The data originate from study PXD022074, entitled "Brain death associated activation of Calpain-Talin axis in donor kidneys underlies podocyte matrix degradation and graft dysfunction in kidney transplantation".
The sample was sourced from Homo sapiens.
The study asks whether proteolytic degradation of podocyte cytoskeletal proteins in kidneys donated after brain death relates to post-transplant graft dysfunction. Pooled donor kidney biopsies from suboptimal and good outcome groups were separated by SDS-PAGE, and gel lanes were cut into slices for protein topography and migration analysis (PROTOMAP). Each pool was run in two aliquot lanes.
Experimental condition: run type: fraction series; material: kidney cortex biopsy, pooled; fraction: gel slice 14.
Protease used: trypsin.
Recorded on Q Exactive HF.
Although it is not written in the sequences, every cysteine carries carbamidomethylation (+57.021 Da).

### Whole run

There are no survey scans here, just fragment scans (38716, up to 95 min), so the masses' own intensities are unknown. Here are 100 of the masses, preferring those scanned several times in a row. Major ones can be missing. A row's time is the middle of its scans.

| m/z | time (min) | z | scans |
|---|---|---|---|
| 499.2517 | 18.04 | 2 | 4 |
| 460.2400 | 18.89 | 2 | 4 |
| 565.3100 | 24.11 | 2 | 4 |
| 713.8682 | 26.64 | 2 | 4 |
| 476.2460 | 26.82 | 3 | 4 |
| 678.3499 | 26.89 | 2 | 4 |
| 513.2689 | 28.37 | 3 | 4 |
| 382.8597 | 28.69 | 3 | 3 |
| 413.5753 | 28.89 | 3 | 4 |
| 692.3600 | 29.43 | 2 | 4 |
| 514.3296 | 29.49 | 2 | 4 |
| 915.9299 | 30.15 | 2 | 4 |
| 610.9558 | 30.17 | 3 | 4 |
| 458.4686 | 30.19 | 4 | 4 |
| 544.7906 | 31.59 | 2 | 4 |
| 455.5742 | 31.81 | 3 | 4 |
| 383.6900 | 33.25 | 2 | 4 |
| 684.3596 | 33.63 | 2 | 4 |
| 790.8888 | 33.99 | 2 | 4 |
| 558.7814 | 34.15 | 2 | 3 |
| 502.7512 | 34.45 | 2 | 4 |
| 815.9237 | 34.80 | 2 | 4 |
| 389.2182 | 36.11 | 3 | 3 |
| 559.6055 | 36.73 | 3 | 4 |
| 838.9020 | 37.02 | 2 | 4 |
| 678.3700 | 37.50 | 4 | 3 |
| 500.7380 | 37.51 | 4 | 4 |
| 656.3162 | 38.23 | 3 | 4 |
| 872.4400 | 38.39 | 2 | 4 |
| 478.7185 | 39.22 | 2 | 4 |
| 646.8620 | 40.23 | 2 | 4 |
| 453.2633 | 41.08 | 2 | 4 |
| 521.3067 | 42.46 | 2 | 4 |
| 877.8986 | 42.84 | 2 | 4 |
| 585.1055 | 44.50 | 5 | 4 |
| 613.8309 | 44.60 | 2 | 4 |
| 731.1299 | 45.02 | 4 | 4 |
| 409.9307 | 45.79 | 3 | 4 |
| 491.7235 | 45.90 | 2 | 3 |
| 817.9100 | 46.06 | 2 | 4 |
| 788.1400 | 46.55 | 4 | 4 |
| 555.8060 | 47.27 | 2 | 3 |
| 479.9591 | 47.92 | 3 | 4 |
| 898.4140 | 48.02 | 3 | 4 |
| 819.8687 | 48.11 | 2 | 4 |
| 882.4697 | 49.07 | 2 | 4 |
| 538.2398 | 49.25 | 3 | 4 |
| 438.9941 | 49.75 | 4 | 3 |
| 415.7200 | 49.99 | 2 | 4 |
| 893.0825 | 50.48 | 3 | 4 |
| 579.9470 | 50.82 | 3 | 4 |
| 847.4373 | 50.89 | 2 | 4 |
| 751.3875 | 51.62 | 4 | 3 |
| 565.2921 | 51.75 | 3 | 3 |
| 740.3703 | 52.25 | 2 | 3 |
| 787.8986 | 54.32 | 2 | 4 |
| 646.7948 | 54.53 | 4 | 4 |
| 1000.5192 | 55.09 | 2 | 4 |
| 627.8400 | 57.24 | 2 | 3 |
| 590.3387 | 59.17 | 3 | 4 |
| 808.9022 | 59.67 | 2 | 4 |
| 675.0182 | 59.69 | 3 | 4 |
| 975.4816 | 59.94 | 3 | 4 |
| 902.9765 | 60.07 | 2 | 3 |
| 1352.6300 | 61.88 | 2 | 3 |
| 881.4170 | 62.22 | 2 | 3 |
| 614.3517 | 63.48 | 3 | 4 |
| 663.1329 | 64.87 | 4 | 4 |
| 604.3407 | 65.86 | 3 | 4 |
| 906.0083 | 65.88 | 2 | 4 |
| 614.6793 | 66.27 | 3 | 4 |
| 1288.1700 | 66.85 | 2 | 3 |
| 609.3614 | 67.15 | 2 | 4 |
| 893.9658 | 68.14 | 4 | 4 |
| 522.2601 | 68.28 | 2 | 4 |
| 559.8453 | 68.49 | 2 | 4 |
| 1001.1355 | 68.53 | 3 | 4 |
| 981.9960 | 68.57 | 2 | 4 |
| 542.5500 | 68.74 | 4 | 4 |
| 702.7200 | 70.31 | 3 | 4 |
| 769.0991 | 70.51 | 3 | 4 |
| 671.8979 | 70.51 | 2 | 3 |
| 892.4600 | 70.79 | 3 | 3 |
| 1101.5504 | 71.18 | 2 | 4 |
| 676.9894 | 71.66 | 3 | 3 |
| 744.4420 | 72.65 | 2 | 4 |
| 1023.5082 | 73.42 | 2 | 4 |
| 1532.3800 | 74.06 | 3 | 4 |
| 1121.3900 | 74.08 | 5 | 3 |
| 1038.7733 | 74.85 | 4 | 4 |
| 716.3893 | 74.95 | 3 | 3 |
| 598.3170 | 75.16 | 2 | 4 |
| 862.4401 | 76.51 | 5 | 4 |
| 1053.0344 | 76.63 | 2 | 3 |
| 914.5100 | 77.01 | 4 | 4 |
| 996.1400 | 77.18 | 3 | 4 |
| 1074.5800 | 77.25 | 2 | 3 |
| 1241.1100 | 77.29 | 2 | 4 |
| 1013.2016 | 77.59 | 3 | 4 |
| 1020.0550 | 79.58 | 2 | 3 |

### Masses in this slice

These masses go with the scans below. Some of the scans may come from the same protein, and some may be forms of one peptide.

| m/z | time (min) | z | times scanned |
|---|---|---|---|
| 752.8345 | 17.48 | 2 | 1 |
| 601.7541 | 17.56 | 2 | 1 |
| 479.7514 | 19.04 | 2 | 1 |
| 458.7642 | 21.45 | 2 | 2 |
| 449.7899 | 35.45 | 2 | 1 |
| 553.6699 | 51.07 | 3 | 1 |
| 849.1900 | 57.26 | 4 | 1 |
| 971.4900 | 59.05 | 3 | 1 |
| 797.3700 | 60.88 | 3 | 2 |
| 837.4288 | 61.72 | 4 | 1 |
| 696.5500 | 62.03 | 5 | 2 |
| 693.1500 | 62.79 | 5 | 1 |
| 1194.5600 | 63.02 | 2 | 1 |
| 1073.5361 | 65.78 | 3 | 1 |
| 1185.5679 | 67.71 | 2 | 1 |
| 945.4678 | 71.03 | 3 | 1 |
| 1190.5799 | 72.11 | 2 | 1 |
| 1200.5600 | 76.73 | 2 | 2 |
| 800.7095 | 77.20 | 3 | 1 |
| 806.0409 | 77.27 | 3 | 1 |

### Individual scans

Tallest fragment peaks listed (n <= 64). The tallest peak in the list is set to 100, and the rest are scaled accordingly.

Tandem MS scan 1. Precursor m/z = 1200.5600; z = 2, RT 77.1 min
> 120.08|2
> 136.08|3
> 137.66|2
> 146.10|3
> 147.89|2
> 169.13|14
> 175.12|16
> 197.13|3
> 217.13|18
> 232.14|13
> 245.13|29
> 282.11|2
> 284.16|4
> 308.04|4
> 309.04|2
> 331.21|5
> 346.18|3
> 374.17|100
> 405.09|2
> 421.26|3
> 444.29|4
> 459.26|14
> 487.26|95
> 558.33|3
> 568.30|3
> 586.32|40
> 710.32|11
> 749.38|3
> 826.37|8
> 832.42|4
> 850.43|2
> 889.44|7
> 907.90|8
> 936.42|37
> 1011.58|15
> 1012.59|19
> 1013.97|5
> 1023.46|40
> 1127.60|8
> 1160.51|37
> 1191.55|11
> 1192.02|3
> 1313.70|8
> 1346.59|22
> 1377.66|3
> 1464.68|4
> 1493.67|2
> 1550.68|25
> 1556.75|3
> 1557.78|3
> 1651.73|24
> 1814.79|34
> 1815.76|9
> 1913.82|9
Candidates, best first:
1) (+26)-FAELVYTGFWHSPECEFVR 90%
From: Argininosuccinate synthase (ASS1, P00966)
Assigned peaks: 120.08 [immonium F] | 136.08 [immonium Y] | 146.10 [a1] | 175.12 [y1] | 217.13 [a2] | 245.13 [b2] | 346.18 [a3] | 374.17 [b3] | 421.26 [y3] | 459.26 [a4] | 487.26 [b4] | 558.33 [a5] | 586.32 [b5] | 710.32 [y5] | 749.38 [b6] | 826.37 [y13++] | 832.42 [b7-H2O] | 850.43 [b7] | 889.44 [b8-H2O] | 907.90 [y14++] | 936.42 [y7] | 1013.97 [y16++] | 1023.46 [y8] | 1160.51 [y9] | 1191.55 [prec-H2O++] | 1346.59 [y10] | 1377.66 [b11] | 1464.68 [b12] | 1493.67 [y11] | 1550.68 [y12] | 1651.73 [y13] | 1814.79 [y14]

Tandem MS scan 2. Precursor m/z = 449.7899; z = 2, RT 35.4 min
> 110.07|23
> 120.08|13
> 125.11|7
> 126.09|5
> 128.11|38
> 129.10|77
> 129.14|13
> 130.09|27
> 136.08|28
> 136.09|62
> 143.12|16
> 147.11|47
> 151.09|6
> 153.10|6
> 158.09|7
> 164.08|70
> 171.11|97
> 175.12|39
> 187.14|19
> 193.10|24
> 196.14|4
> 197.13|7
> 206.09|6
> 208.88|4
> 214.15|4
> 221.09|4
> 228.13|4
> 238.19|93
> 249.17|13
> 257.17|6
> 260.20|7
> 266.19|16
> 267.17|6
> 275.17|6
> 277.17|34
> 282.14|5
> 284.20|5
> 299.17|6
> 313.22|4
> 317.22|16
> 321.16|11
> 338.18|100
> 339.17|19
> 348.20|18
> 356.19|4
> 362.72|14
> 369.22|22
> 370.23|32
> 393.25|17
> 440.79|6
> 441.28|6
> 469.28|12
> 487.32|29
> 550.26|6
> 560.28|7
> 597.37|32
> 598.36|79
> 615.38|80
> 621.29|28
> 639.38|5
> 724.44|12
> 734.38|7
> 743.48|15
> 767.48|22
Candidates, best first:
1) (ac)-IKQGLGLK 85%
2) anything else 15%
From: Argininosuccinate synthase (ASS1, P00966)
Assigned peaks: 128.11 [a1] | 129.10 [y1-H2O] | 130.09 [y1-NH3] | 147.11 [y1] | 228.13 [int GLG] | 260.20 [y2] | 266.19 [b2-H2O] | 267.17 [b2-NH3] | 284.20 [b2] | 299.17 [int QGL] | 317.22 [y3] | 356.19 [int QGLG] | 440.79 [prec-H2O++] | 441.28 [prec-NH3++] | 469.28 [b4] | 487.32 [y5] | 598.36 [y6-NH3] | 615.38 [y6] | 639.38 [b6] | 743.48 [y7]

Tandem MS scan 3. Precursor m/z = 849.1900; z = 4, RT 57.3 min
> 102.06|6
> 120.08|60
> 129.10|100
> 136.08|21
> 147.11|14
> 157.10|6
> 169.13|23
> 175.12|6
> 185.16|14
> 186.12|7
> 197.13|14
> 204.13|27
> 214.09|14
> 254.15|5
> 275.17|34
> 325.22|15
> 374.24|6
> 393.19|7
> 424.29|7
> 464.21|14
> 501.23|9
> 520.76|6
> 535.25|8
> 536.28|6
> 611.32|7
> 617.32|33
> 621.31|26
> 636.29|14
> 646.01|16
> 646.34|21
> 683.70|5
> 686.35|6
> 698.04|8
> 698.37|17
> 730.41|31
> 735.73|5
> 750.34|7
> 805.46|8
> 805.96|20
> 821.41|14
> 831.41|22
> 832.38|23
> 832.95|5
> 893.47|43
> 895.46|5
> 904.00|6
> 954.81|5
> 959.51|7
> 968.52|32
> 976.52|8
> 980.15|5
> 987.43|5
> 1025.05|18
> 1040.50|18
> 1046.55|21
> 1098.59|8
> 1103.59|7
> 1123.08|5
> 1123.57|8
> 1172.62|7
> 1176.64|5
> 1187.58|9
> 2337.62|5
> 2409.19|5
Candidates, best first:
1) GVPVKVTNVKDGTTHQTSLELFM(ox)YLNEVAGK isolated at M+2 55%
2) GVPVKVTN(deam)VKDGTTHQTSLELFM(ox)YLNEVAGK isolated at M+1 25%
3) GVPVKVTNVKDGTTHQ(deam)TSLELFM(ox)YLNEVAGK isolated at M+1 5%
From: Argininosuccinate synthase (ASS1, P00966)
Assigned peaks, taking the likeliest candidate: 102.06 [immonium E] | 120.08 [immonium F] | 129.10 [a2] | 136.08 [immonium Y] | 147.11 [y1] | 157.10 [b2] | 169.13 [int VP-CO] | 186.12 [y2-H2O] | 197.13 [int VP] | 204.13 [y2] | 254.15 [b3] | 275.17 [y3] | 325.22 [int PVK] | 374.24 [y4] | 424.29 [int VPVK] | 520.76 [y9++] | 617.32 [y6] | 698.04 [b20+++] | 698.37 [b20+++ isotope] | 730.41 [y7] | 735.73 [b21+++] | 893.47 [y8] | 1040.50 [y9] | 1046.55 [b20++] | 1123.57 [y10-CH4SO] | 1187.58 [y10]

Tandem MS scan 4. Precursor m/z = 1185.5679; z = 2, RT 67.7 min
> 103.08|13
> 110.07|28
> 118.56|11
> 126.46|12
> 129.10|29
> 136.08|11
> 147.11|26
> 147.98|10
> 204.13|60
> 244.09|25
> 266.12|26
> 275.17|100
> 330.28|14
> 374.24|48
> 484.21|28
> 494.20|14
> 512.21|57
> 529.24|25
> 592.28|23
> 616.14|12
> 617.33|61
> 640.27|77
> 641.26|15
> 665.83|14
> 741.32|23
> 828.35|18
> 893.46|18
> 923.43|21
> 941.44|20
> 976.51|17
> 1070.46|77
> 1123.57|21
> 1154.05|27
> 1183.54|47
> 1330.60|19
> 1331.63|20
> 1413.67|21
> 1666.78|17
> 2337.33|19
Candidates, best first:
1) DGTTHQTSLELFM(ox)YLNEVAGK 99%
From: Argininosuccinate synthase (ASS1, P00966)
Assigned peaks: 110.07 [immonium H] | 129.10 [y1-H2O] | 136.08 [immonium Y] | 147.11 [y1] | 204.13 [y2] | 244.09 [int NE] | 266.12 [int HQ] | 275.17 [y3] | 374.24 [y4] | 484.21 [a5] | 494.20 [b5-H2O] | 512.21 [b5] | 592.28 [b11++] | 617.33 [y6] | 640.27 [b6] | 665.83 [b12++] | 741.32 [b7] | 828.35 [b8] | 893.46 [y8] | 923.43 [b9-H2O] | 941.44 [b9] | 976.51 [y9-CH4SO] | 1070.46 [b10] | 1123.57 [y10-CH4SO] | 1183.54 [b11] | 1330.60 [b12] | 1413.67 [b13-CH4SO]

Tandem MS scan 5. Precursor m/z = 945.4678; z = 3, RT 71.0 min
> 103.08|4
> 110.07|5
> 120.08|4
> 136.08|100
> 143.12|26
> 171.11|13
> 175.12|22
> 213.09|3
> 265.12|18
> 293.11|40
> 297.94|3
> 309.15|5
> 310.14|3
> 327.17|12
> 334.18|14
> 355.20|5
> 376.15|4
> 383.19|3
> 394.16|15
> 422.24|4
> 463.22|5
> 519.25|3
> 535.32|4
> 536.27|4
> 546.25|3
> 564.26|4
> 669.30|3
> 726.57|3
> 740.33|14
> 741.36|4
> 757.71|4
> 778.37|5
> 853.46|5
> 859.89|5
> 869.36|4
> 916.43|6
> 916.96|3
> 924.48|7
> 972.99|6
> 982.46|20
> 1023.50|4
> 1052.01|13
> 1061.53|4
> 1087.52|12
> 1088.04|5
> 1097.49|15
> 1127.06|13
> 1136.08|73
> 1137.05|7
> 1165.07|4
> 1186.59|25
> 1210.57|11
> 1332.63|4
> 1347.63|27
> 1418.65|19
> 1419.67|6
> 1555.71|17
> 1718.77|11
Candidates, best first:
1) GIYETPAGTILYHAHLDIEAFTMDR 99%
From: Argininosuccinate synthase (ASS1, P00966)
Assigned peaks: 110.07 [immonium H] | 120.08 [immonium F] | 136.08 [immonium Y] | 143.12 [a2] | 171.11 [b2] | 175.12 [y1] | 265.12 [int YE-CO] | 293.11 [int YE] | 327.17 [int TPAG] | 334.18 [b3] | 376.15 [int YET-H2O] | 394.16 [int YET] | 463.22 [b4] | 536.27 [a5] | 546.25 [b5-H2O] | 564.26 [b5] | 669.30 [y5] | 740.33 [y6] | 778.37 [y13++] | 859.89 [y14++] | 869.36 [y7] | 916.43 [y15++] | 972.99 [y16++] | 982.46 [y8] | 1023.50 [y17++] | 1052.01 [y18++] | 1087.52 [y19++] | 1097.49 [y9] | 1127.06 [y20-H2O++] | 1136.08 [y20++] | 1186.59 [y21++] | 1210.57 [y10] | 1332.63 [y23++] | 1347.63 [y11] | 1418.65 [y12] | 1555.71 [y13] | 1718.77 [y14]

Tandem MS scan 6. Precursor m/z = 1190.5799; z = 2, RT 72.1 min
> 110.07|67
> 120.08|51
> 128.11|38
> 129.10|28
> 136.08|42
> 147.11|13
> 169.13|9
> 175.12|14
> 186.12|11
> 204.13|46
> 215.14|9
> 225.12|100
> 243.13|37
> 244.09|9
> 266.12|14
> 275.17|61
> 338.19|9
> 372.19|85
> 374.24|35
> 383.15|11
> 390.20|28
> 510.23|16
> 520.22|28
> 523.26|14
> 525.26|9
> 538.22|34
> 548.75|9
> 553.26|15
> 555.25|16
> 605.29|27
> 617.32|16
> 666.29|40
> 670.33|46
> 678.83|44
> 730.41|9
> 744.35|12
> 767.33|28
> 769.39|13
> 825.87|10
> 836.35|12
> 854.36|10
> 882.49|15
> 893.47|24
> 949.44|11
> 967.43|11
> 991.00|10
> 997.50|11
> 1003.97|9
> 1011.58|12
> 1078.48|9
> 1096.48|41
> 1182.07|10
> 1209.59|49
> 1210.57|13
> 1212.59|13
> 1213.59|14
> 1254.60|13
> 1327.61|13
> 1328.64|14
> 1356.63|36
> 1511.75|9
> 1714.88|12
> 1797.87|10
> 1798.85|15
Candidates, best first: no confident match

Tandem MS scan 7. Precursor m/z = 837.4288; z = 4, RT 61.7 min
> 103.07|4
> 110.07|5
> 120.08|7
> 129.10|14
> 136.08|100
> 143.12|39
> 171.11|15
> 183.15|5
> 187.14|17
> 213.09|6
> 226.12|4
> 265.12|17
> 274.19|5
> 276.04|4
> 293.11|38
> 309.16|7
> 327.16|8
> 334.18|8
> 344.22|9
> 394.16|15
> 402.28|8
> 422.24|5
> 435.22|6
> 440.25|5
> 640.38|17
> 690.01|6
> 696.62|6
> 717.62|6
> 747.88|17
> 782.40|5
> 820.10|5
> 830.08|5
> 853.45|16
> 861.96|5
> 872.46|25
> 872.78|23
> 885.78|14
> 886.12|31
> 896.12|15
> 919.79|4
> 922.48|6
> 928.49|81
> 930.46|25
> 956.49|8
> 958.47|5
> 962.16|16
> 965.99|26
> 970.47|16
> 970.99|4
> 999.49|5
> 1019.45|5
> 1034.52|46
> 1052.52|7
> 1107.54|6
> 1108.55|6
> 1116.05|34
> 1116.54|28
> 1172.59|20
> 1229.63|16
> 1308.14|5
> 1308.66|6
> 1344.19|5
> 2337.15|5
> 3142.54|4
Compared with scan 5, the neutral mass is about 512.30 Da heavier. The peaks in common include that scan's b2 and b3. Moved by the same mass, divided by the ion's charge: scan 5's y13++ to 1034.52 (y17++ here), y14++ to 1116.05 (y18++ here), y15++ to 1172.59 (y19++ here).
Candidates, best first:
1) GIYETPAGTILYHAHLDIEAFTMDREVRK 99%
From: Argininosuccinate synthase (ASS1, P00966)
Assigned peaks: 110.07 [immonium H] | 120.08 [immonium F] | 129.10 [y1-H2O] | 136.08 [immonium Y] | 143.12 [a2] | 171.11 [b2] | 226.12 [int PAG] | 265.12 [int YE-CO] | 293.11 [int YE] | 327.16 [int TPAG] | 334.18 [b3] | 344.22 [y5++] | 394.16 [int YET] | 402.28 [y3] | 440.25 [int PAGTI] | 690.01 [y17+++] | 747.88 [y12++] | 853.45 [y21+++] | 861.96 [y14++] | 872.46 [y22+++] | 896.12 [y23+++] | 928.49 [y24+++] | 930.46 [y15++] | 962.16 [y25+++] | 965.99 [y16++] | 1034.52 [y17++] | 1107.54 [y18-NH3++] | 1116.05 [y18++] | 1172.59 [y19++]

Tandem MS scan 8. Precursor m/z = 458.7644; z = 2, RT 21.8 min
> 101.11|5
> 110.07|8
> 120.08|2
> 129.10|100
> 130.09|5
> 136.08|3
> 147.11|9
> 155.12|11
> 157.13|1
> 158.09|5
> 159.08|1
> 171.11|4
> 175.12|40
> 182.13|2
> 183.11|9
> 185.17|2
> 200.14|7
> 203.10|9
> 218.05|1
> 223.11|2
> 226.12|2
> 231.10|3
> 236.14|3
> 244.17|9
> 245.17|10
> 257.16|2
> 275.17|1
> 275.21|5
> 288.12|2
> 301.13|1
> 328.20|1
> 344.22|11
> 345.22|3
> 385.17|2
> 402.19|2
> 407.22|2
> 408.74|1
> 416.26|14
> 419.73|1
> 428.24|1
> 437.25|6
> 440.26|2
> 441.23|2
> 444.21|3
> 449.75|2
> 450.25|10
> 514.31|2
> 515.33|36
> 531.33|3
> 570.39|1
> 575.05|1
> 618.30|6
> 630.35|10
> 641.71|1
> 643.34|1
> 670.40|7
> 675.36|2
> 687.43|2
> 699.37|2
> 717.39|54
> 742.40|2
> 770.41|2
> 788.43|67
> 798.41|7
Candidates, best first:
1) KASDVAAVR 99%
From: Pyruvate kinase PKLR (PKLR, P30613)
Assigned peaks: 101.11 [a1] | 158.09 [y1-NH3] | 159.08 [int AS] | 171.11 [int VA] | 175.12 [y1] | 182.13 [b2-H2O] | 183.11 [b2-NH3] | 200.14 [b2] | 257.16 [y2-NH3] | 328.20 [y3-NH3] | 345.22 [y3] | 385.17 [b4-NH3] | 402.19 [b4] | 416.26 [y4] | 450.25 [prec-NH3++] | 515.33 [y5] | 630.35 [y6] | 643.34 [b7] | 699.37 [y7-H2O] | 717.39 [y7] | 742.40 [b8] | 770.41 [y8-H2O] | 788.43 [y8]

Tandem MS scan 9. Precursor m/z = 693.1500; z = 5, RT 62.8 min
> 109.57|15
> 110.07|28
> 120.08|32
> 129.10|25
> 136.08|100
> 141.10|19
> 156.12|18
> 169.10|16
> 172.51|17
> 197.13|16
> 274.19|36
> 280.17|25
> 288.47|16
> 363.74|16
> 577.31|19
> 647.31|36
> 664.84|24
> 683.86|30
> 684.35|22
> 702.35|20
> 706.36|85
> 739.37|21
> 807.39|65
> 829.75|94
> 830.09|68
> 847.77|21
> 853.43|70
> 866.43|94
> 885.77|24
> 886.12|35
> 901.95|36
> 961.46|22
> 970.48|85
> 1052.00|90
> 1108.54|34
Candidates, best first:
1) SRGIYETPAGTILYHAHLDIEAFTMDREVR 90%
From: Argininosuccinate synthase (ASS1, P00966)
Assigned peaks: 110.07 [immonium H] | 120.08 [immonium F] | 136.08 [immonium Y] | 141.10 [int PA-CO] | 169.10 [int PA] | 274.19 [y2] | 280.17 [y4++] | 577.31 [b5] | 647.31 [y16+++] | 706.36 [b6] | 739.37 [y18+++] | 807.39 [b7] | 829.75 [y21+++] | 853.43 [y22+++] | 866.43 [y14++] | 885.77 [y23+++] | 901.95 [y15++] | 961.46 [y16-H2O++] | 970.48 [y16++] | 1052.00 [y17++] | 1108.54 [y18++]

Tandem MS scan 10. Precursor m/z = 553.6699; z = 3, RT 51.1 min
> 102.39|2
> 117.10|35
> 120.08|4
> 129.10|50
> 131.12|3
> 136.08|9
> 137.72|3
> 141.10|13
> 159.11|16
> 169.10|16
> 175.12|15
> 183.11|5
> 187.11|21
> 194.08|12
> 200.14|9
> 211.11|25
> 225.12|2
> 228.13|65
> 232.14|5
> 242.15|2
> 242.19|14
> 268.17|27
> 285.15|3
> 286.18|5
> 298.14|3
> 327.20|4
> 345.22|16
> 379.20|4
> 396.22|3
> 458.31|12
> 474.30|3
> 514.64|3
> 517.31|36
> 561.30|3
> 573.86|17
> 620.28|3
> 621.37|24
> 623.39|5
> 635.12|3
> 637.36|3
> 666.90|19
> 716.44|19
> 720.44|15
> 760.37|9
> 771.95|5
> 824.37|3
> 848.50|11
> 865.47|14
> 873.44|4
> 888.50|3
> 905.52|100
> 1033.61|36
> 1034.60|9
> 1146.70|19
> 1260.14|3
Candidates, best first:
1) VQVSVLKGQVYILGR 99%
From: Argininosuccinate synthase (ASS1, P00966)
Assigned peaks: 136.08 [immonium Y] | 159.11 [int VS-CO] | 169.10 [int VS-H2O] | 175.12 [y1] | 187.11 [int VS] | 200.14 [a2] | 211.11 [b2-NH3] | 228.13 [b2] | 232.14 [y2] | 242.19 [int LK] | 268.17 [int VSV-H2O] | 285.15 [int GQV] | 286.18 [int VSV] | 327.20 [b3] | 345.22 [y3] | 396.22 [b4-H2O] | 458.31 [y4] | 517.31 [y9++] | 573.86 [y10++] | 621.37 [y5] | 623.39 [y11++] | 666.90 [y12++] | 716.44 [y13++] | 720.44 [y6] | 771.95 [y14-NH3++] | 848.50 [y7] | 888.50 [y8-NH3] | 905.52 [y8] | 1033.61 [y9] | 1146.70 [y10]

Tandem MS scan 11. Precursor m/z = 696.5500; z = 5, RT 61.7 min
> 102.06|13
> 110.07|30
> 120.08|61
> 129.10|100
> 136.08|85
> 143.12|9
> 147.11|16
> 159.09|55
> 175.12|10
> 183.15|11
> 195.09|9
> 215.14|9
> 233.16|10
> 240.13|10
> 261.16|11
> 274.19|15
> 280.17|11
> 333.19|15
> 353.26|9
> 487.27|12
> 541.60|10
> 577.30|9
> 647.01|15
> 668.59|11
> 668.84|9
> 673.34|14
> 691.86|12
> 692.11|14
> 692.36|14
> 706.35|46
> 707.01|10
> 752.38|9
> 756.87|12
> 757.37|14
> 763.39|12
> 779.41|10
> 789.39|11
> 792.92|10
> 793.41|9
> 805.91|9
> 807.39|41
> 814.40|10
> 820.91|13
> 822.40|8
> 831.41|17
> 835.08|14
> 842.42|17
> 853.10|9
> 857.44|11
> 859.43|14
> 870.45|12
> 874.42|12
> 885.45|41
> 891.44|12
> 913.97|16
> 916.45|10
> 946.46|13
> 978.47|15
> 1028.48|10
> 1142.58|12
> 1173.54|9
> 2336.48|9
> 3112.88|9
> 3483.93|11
Candidates, best first:
1) SRGIYETPAGTILYHAHLDIEAFTM(ox)DREVR isolated at M+1 90%
From: Argininosuccinate synthase (ASS1, P00966)
Assigned peaks: 102.06 [immonium E] | 110.07 [immonium H] | 120.08 [immonium F] | 136.08 [immonium Y] | 175.12 [y1] | 274.19 [y2] | 280.17 [y4++] | 577.30 [b5] | 706.35 [b6] | 707.01 [y17+++] | 789.39 [b7-H2O] | 807.39 [b7] | 835.08 [y21+++] | 842.42 [y14-CH4SO++] | 857.44 [b16-NH3++] | 874.42 [y14++] | 946.46 [y16-CH4SO++] | 978.47 [y16++]

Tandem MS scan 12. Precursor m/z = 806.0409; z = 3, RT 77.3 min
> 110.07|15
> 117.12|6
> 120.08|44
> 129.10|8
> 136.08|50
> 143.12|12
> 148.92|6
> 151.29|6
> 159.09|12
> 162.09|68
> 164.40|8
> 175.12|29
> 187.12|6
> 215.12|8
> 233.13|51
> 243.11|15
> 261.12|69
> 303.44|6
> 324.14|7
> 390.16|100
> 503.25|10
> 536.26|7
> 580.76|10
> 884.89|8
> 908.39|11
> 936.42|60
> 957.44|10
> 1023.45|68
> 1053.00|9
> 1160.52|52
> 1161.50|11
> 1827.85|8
Candidates, best first:
1) (ac)-FAELVYTGFWHSPECEFVR 35%
2) anything else 65%
From: Argininosuccinate synthase (ASS1, P00966), if the peptide is right
Assigned peaks: 110.07 [immonium H] | 120.08 [immonium F] | 136.08 [immonium Y] | 159.09 [immonium W] | 162.09 [a1] | 175.12 [y1] | 233.13 [a2] | 243.11 [b2-H2O] | 261.12 [b2] | 324.14 [int WH] | 390.16 [b3] | 503.25 [b4] | 580.76 [y9++] | 936.42 [y7] | 957.44 [y15++] | 1023.45 [y8] | 1160.52 [y9]

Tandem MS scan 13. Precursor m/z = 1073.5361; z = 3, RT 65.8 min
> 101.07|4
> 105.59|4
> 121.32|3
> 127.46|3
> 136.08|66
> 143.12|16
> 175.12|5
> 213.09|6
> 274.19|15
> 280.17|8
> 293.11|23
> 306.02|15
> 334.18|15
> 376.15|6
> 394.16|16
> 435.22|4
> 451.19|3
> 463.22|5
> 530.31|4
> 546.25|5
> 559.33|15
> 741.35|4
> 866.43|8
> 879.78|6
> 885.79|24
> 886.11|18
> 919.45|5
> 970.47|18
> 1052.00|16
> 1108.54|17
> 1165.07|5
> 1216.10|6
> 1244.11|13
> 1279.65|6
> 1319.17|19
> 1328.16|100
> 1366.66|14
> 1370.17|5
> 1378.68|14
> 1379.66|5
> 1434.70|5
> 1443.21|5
Relative to scan 7, the neutral mass is about 128.10 Da lighter. The peaks in common include scan 7's b3. Shifted by that mass, divided by the ion's charge: scan 7's y3 to 274.19 (y2 here), y5++ to 280.17 (y4++ here), y15++ to 866.43 (y14++ here), y17++ to 970.47 (y16++ here), y18++ to 1052.00 (y17++ here).
Candidates, best first:
1) GIYETPAGTILYHAHLDIEAFTMDREVR 99%
From: Argininosuccinate synthase (ASS1, P00966)
Assigned peaks: 136.08 [immonium Y] | 143.12 [a2] | 175.12 [y1] | 274.19 [y2] | 280.17 [y4++] | 293.11 [int YE] | 334.18 [b3] | 376.15 [int YET-H2O] | 394.16 [int YET] | 435.22 [a4] | 463.22 [b4] | 546.25 [b5-H2O] | 559.33 [y4] | 741.35 [y12++] | 866.43 [y14++] | 970.47 [y16++] | 1052.00 [y17++] | 1108.54 [y18++] | 1165.07 [y19++] | 1244.11 [y21++] | 1279.65 [b12] | 1319.17 [y23-H2O++] | 1328.16 [y23++] | 1366.66 [y11] | 1370.17 [y24-NH3++] | 1378.68 [y24++] | 1434.70 [y25-NH3++] | 1443.21 [y25++]

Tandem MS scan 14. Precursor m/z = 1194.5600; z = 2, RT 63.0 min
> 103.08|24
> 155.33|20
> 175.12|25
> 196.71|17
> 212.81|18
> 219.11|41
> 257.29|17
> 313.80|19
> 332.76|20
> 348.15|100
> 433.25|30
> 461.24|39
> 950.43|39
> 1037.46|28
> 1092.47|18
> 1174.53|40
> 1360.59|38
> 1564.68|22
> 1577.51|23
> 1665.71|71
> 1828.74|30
Candidates, best first:
1) FAELVYTGFWHSPE(me)CEFVR 45%
2) FAELVYTGFWHSPECE(me)FVR 45%
3) anything else 10%
From: Argininosuccinate synthase (ASS1, P00966)
Assigned peaks, taking the likeliest candidate: 175.12 [y1] | 219.11 [b2] | 348.15 [b3] | 433.25 [a4] | 461.24 [b4] | 950.43 [y7] | 1037.46 [y8] | 1174.53 [y9] | 1360.59 [y10] | 1564.68 [y12]

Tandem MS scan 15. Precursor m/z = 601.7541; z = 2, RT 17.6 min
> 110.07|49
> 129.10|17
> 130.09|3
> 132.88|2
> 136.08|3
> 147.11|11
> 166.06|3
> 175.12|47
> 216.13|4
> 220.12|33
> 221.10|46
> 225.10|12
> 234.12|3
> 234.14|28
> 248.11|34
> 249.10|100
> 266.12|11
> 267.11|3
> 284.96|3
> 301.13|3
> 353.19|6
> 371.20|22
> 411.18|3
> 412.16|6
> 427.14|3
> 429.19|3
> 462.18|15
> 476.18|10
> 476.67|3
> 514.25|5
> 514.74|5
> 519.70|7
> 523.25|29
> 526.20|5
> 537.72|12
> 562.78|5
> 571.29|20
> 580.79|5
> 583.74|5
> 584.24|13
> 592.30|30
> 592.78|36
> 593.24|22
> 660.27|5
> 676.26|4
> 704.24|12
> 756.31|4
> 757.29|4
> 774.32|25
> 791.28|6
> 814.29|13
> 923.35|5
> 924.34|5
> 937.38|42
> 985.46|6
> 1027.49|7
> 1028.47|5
Candidates, best first:
1) QHYNCEHSK 99%
From: Serpin H1 (SERPINH1, P50454)
Assigned peaks: 110.07 [immonium H] | 129.10 [y1-H2O] | 130.09 [y1-NH3] | 136.08 [immonium Y] | 147.11 [y1] | 216.13 [y2-H2O] | 225.10 [int HS] | 234.14 [y2] | 248.11 [b2-H2O] | 249.10 [b2-NH3] | 266.12 [b2] | 267.11 [int EH] | 301.13 [int HY] | 353.19 [y3-H2O] | 371.20 [y3] | 411.18 [b3-H2O] | 412.16 [b3-NH3] | 427.14 [int CEH] | 429.19 [b3] | 476.18 [b7-H2O++] | 476.67 [b7-NH3++] | 519.70 [b8-H2O++] | 526.20 [b4-NH3] | 537.72 [y8++] | 593.24 [prec-NH3++] | 660.27 [y5] | 756.31 [y6-H2O] | 757.29 [y6-NH3] | 774.32 [y6] | 814.29 [b6-H2O] | 937.38 [y7]

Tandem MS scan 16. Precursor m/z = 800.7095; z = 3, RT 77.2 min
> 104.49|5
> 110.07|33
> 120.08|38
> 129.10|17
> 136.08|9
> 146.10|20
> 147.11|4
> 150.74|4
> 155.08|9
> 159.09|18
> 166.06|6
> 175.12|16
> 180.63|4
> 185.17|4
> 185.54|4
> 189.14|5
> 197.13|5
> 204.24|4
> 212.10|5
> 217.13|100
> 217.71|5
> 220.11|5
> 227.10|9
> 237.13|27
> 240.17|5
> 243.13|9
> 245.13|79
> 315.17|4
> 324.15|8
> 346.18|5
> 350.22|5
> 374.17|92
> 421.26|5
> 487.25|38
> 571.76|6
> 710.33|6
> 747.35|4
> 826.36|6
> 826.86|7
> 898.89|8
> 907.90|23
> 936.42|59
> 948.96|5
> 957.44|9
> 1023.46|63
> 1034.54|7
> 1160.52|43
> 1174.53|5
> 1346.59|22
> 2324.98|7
Same neutral mass as scan 1, at another charge and at about the same time. Recurring here: scan 1's y3, y5, y7, y8, y9, y10, y13++ and y14++.
Candidates, best first:
1) (+26)-FAELVYTGFWHSPECEFVR 85%
2) anything else 15%
From: Argininosuccinate synthase (ASS1, P00966)
Assigned peaks: 110.07 [immonium H] | 120.08 [immonium F] | 136.08 [immonium Y] | 146.10 [a1] | 159.09 [immonium W] | 175.12 [y1] | 217.13 [a2] | 227.10 [int PE] | 243.13 [int EL] | 245.13 [b2] | 324.15 [int WH] | 346.18 [a3] | 374.17 [b3] | 421.26 [y3] | 487.25 [b4] | 571.76 [y9-H2O++] | 710.33 [y5] | 826.36 [y13++] | 826.86 [y13++ isotope] | 898.89 [y14-H2O++] | 907.90 [y14++] | 936.42 [y7] | 957.44 [y15++] | 1023.46 [y8] | 1160.52 [y9] | 1346.59 [y10]

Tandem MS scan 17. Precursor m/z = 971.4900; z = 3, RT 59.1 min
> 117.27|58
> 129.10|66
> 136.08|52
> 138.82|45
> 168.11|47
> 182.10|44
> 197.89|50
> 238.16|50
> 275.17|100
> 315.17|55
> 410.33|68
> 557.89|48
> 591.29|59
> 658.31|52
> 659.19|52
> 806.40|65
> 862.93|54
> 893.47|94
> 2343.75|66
Candidates, best first:
1) VTNVKDGTTHQTSLELFM(ox)YLNEVAGK isolated at M+1 60%
2) anything else 40%
From: Argininosuccinate synthase (ASS1, P00966), if the peptide is right
Assigned peaks: 129.10 [y1-H2O] | 136.08 [immonium Y] | 275.17 [y3] | 315.17 [b3] | 591.29 [b11++] | 806.40 [b15++] | 862.93 [b16++] | 893.47 [y8]

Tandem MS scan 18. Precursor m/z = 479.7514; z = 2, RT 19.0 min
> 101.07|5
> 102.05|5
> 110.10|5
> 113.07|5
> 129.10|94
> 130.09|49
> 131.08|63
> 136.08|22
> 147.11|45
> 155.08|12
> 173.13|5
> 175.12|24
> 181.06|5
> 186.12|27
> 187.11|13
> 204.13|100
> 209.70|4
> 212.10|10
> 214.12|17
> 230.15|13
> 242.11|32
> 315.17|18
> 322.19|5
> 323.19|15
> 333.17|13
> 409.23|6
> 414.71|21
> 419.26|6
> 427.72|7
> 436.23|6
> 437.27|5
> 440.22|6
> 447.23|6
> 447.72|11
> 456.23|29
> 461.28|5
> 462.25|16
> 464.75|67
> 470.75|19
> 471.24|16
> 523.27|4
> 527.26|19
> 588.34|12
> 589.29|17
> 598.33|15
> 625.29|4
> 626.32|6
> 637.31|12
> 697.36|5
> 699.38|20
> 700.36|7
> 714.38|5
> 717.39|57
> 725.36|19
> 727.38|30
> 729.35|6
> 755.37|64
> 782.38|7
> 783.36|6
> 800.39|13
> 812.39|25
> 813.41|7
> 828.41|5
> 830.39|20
Candidates, best first:
1) (+26)-SQERVEGK 85%
2) anything else 15%
From: Argininosuccinate synthase (ASS1, P00966)
Assigned peaks: 101.07 [immonium Q] | 102.05 [immonium E] | 129.10 [y1-H2O] | 130.09 [y1-NH3] | 147.11 [y1] | 186.12 [y2-H2O] | 187.11 [y2-NH3] | 204.13 [y2] | 214.12 [a2] | 242.11 [b2] | 315.17 [y3-H2O] | 333.17 [y3] | 414.71 [y7-NH3++] | 470.75 [prec-H2O++] | 471.24 [prec-NH3++] | 527.26 [b4] | 588.34 [y5] | 598.33 [a5] | 626.32 [b5] | 699.38 [y6-H2O] | 700.36 [y6-NH3] | 717.39 [y6] | 727.38 [a6] | 755.37 [b6] | 812.39 [b7]

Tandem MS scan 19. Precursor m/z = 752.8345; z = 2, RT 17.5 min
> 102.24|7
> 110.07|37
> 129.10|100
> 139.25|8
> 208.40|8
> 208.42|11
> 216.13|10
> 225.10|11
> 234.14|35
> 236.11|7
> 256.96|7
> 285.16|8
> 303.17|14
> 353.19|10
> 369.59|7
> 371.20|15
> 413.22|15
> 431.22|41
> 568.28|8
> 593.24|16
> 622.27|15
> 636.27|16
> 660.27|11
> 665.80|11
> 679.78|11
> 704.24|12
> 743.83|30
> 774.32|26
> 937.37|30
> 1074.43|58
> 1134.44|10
Compared with scan 15, the neutral mass is about 302.16 Da heavier. Recurring here: that scan's y2, y3, y5, y6 and y7. Shifted by that mass: scan 15's b2 to 568.28 (b5 here).
Candidates, best first:
1) SSKQHYNCEHSK 99%
From: Serpin H1 (SERPINH1, P50454)
Assigned peaks: 110.07 [immonium H] | 129.10 [y1-H2O] | 216.13 [y2-H2O] | 225.10 [int HS] | 234.14 [y2] | 285.16 [b3-H2O] | 303.17 [b3] | 353.19 [y3-H2O] | 371.20 [y3] | 413.22 [b4-H2O] | 431.22 [b4] | 568.28 [b5] | 593.24 [y9-NH3++] | 636.27 [b10++] | 660.27 [y5] | 665.80 [y10++] | 679.78 [b11++] | 743.83 [prec-H2O++] | 774.32 [y6] | 937.37 [y7] | 1074.43 [y8]

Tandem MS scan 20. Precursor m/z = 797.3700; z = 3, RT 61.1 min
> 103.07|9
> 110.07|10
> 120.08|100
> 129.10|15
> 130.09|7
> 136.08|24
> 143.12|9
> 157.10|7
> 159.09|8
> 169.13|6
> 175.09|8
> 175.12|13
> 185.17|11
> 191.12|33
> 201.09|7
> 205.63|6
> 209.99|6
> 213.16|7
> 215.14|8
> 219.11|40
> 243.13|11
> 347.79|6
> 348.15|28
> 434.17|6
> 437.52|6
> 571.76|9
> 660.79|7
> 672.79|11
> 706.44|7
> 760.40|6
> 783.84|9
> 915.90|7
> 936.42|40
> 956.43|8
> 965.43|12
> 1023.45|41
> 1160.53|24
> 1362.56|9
Against scan 1, the neutral mass is about 10.02 Da lighter. Recurring here: scan 1's y1, y7, y8 and y9.
Candidates, best first:
1) FAELVYTGFW(ox)HSPECEFVR 70%
2) anything else 30%
From: Argininosuccinate synthase (ASS1, P00966), if the peptide is right
Assigned peaks: 110.07 [immonium H] | 120.08 [immonium F] | 136.08 [immonium Y] | 159.09 [immonium W] | 175.12 [y1] | 185.17 [int LV-CO] | 191.12 [a2] | 201.09 [int AE] | 213.16 [int LV] | 215.14 [int EL-CO] | 219.11 [b2] | 243.13 [int EL] | 348.15 [b3] | 571.76 [y9-H2O++] | 672.79 [y10-H2O++] | 783.84 [y12++] | 915.90 [y14++] | 936.42 [y7] | 956.43 [y15-H2O++] | 965.43 [y15++] | 1023.45 [y8] | 1160.53 [y9]

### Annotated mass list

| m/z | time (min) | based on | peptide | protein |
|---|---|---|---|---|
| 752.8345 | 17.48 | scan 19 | SSKQHYNCEHSK | SERPINH1 |
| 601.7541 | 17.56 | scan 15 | QHYNCEHSK | SERPINH1 |
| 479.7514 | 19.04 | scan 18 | (+26)-SQERVEGK | ASS1 |
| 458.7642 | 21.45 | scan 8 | KASDVAAVR | PKLR |
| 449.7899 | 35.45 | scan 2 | (ac)-IKQGLGLK | ASS1 |
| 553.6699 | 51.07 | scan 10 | VQVSVLKGQVYILGR | ASS1 |
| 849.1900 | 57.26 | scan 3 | GVPVKVTNVKDGTTHQTSLELFM(ox)YLNEVAGK isolated at M+2 (uncertain) | ASS1 |
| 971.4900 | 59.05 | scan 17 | VTNVKDGTTHQTSLELFM(ox)YLNEVAGK isolated at M+1 (uncertain) | ASS1, if the peptide is right |
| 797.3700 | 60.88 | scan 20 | FAELVYTGFW(ox)HSPECEFVR (uncertain) | ASS1, if the peptide is right |
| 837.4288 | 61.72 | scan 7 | GIYETPAGTILYHAHLDIEAFTMDREVRK | ASS1 |
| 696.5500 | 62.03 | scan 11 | SRGIYETPAGTILYHAHLDIEAFTM(ox)DREVR isolated at M+1 | ASS1 |
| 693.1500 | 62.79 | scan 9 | SRGIYETPAGTILYHAHLDIEAFTMDREVR | ASS1 |
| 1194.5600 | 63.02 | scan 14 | FAELVYTGFWHSPE(me)CEFVR (site uncertain) | ASS1 |
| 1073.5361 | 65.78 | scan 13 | GIYETPAGTILYHAHLDIEAFTMDREVR | ASS1 |
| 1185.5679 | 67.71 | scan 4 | DGTTHQTSLELFM(ox)YLNEVAGK | ASS1 |
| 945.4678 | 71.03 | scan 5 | GIYETPAGTILYHAHLDIEAFTMDR | ASS1 |
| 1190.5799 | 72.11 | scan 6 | no label | - |
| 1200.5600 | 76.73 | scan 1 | (+26)-FAELVYTGFWHSPECEFVR | ASS1 |
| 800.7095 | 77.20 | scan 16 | (+26)-FAELVYTGFWHSPECEFVR | ASS1 |
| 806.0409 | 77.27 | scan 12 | (ac)-FAELVYTGFWHSPECEFVR (only a guess) | ASS1, if the peptide is right |

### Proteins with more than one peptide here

- Scans 1, 2, 3, 4, 5, 7, 9, 10, 11, 13, 14, 16 and 18: 10 peptides of Argininosuccinate synthase (ASS1, P00966). These scans cover residues 230-260, 278-335 and 341-363 of its 412 residues. Scans 12, 17 and 20 may belong here too.
- Scans 15 and 19: 2 peptides of Serpin H1 (SERPINH1, P50454). These scans cover residues 149-160 of its 418 residues.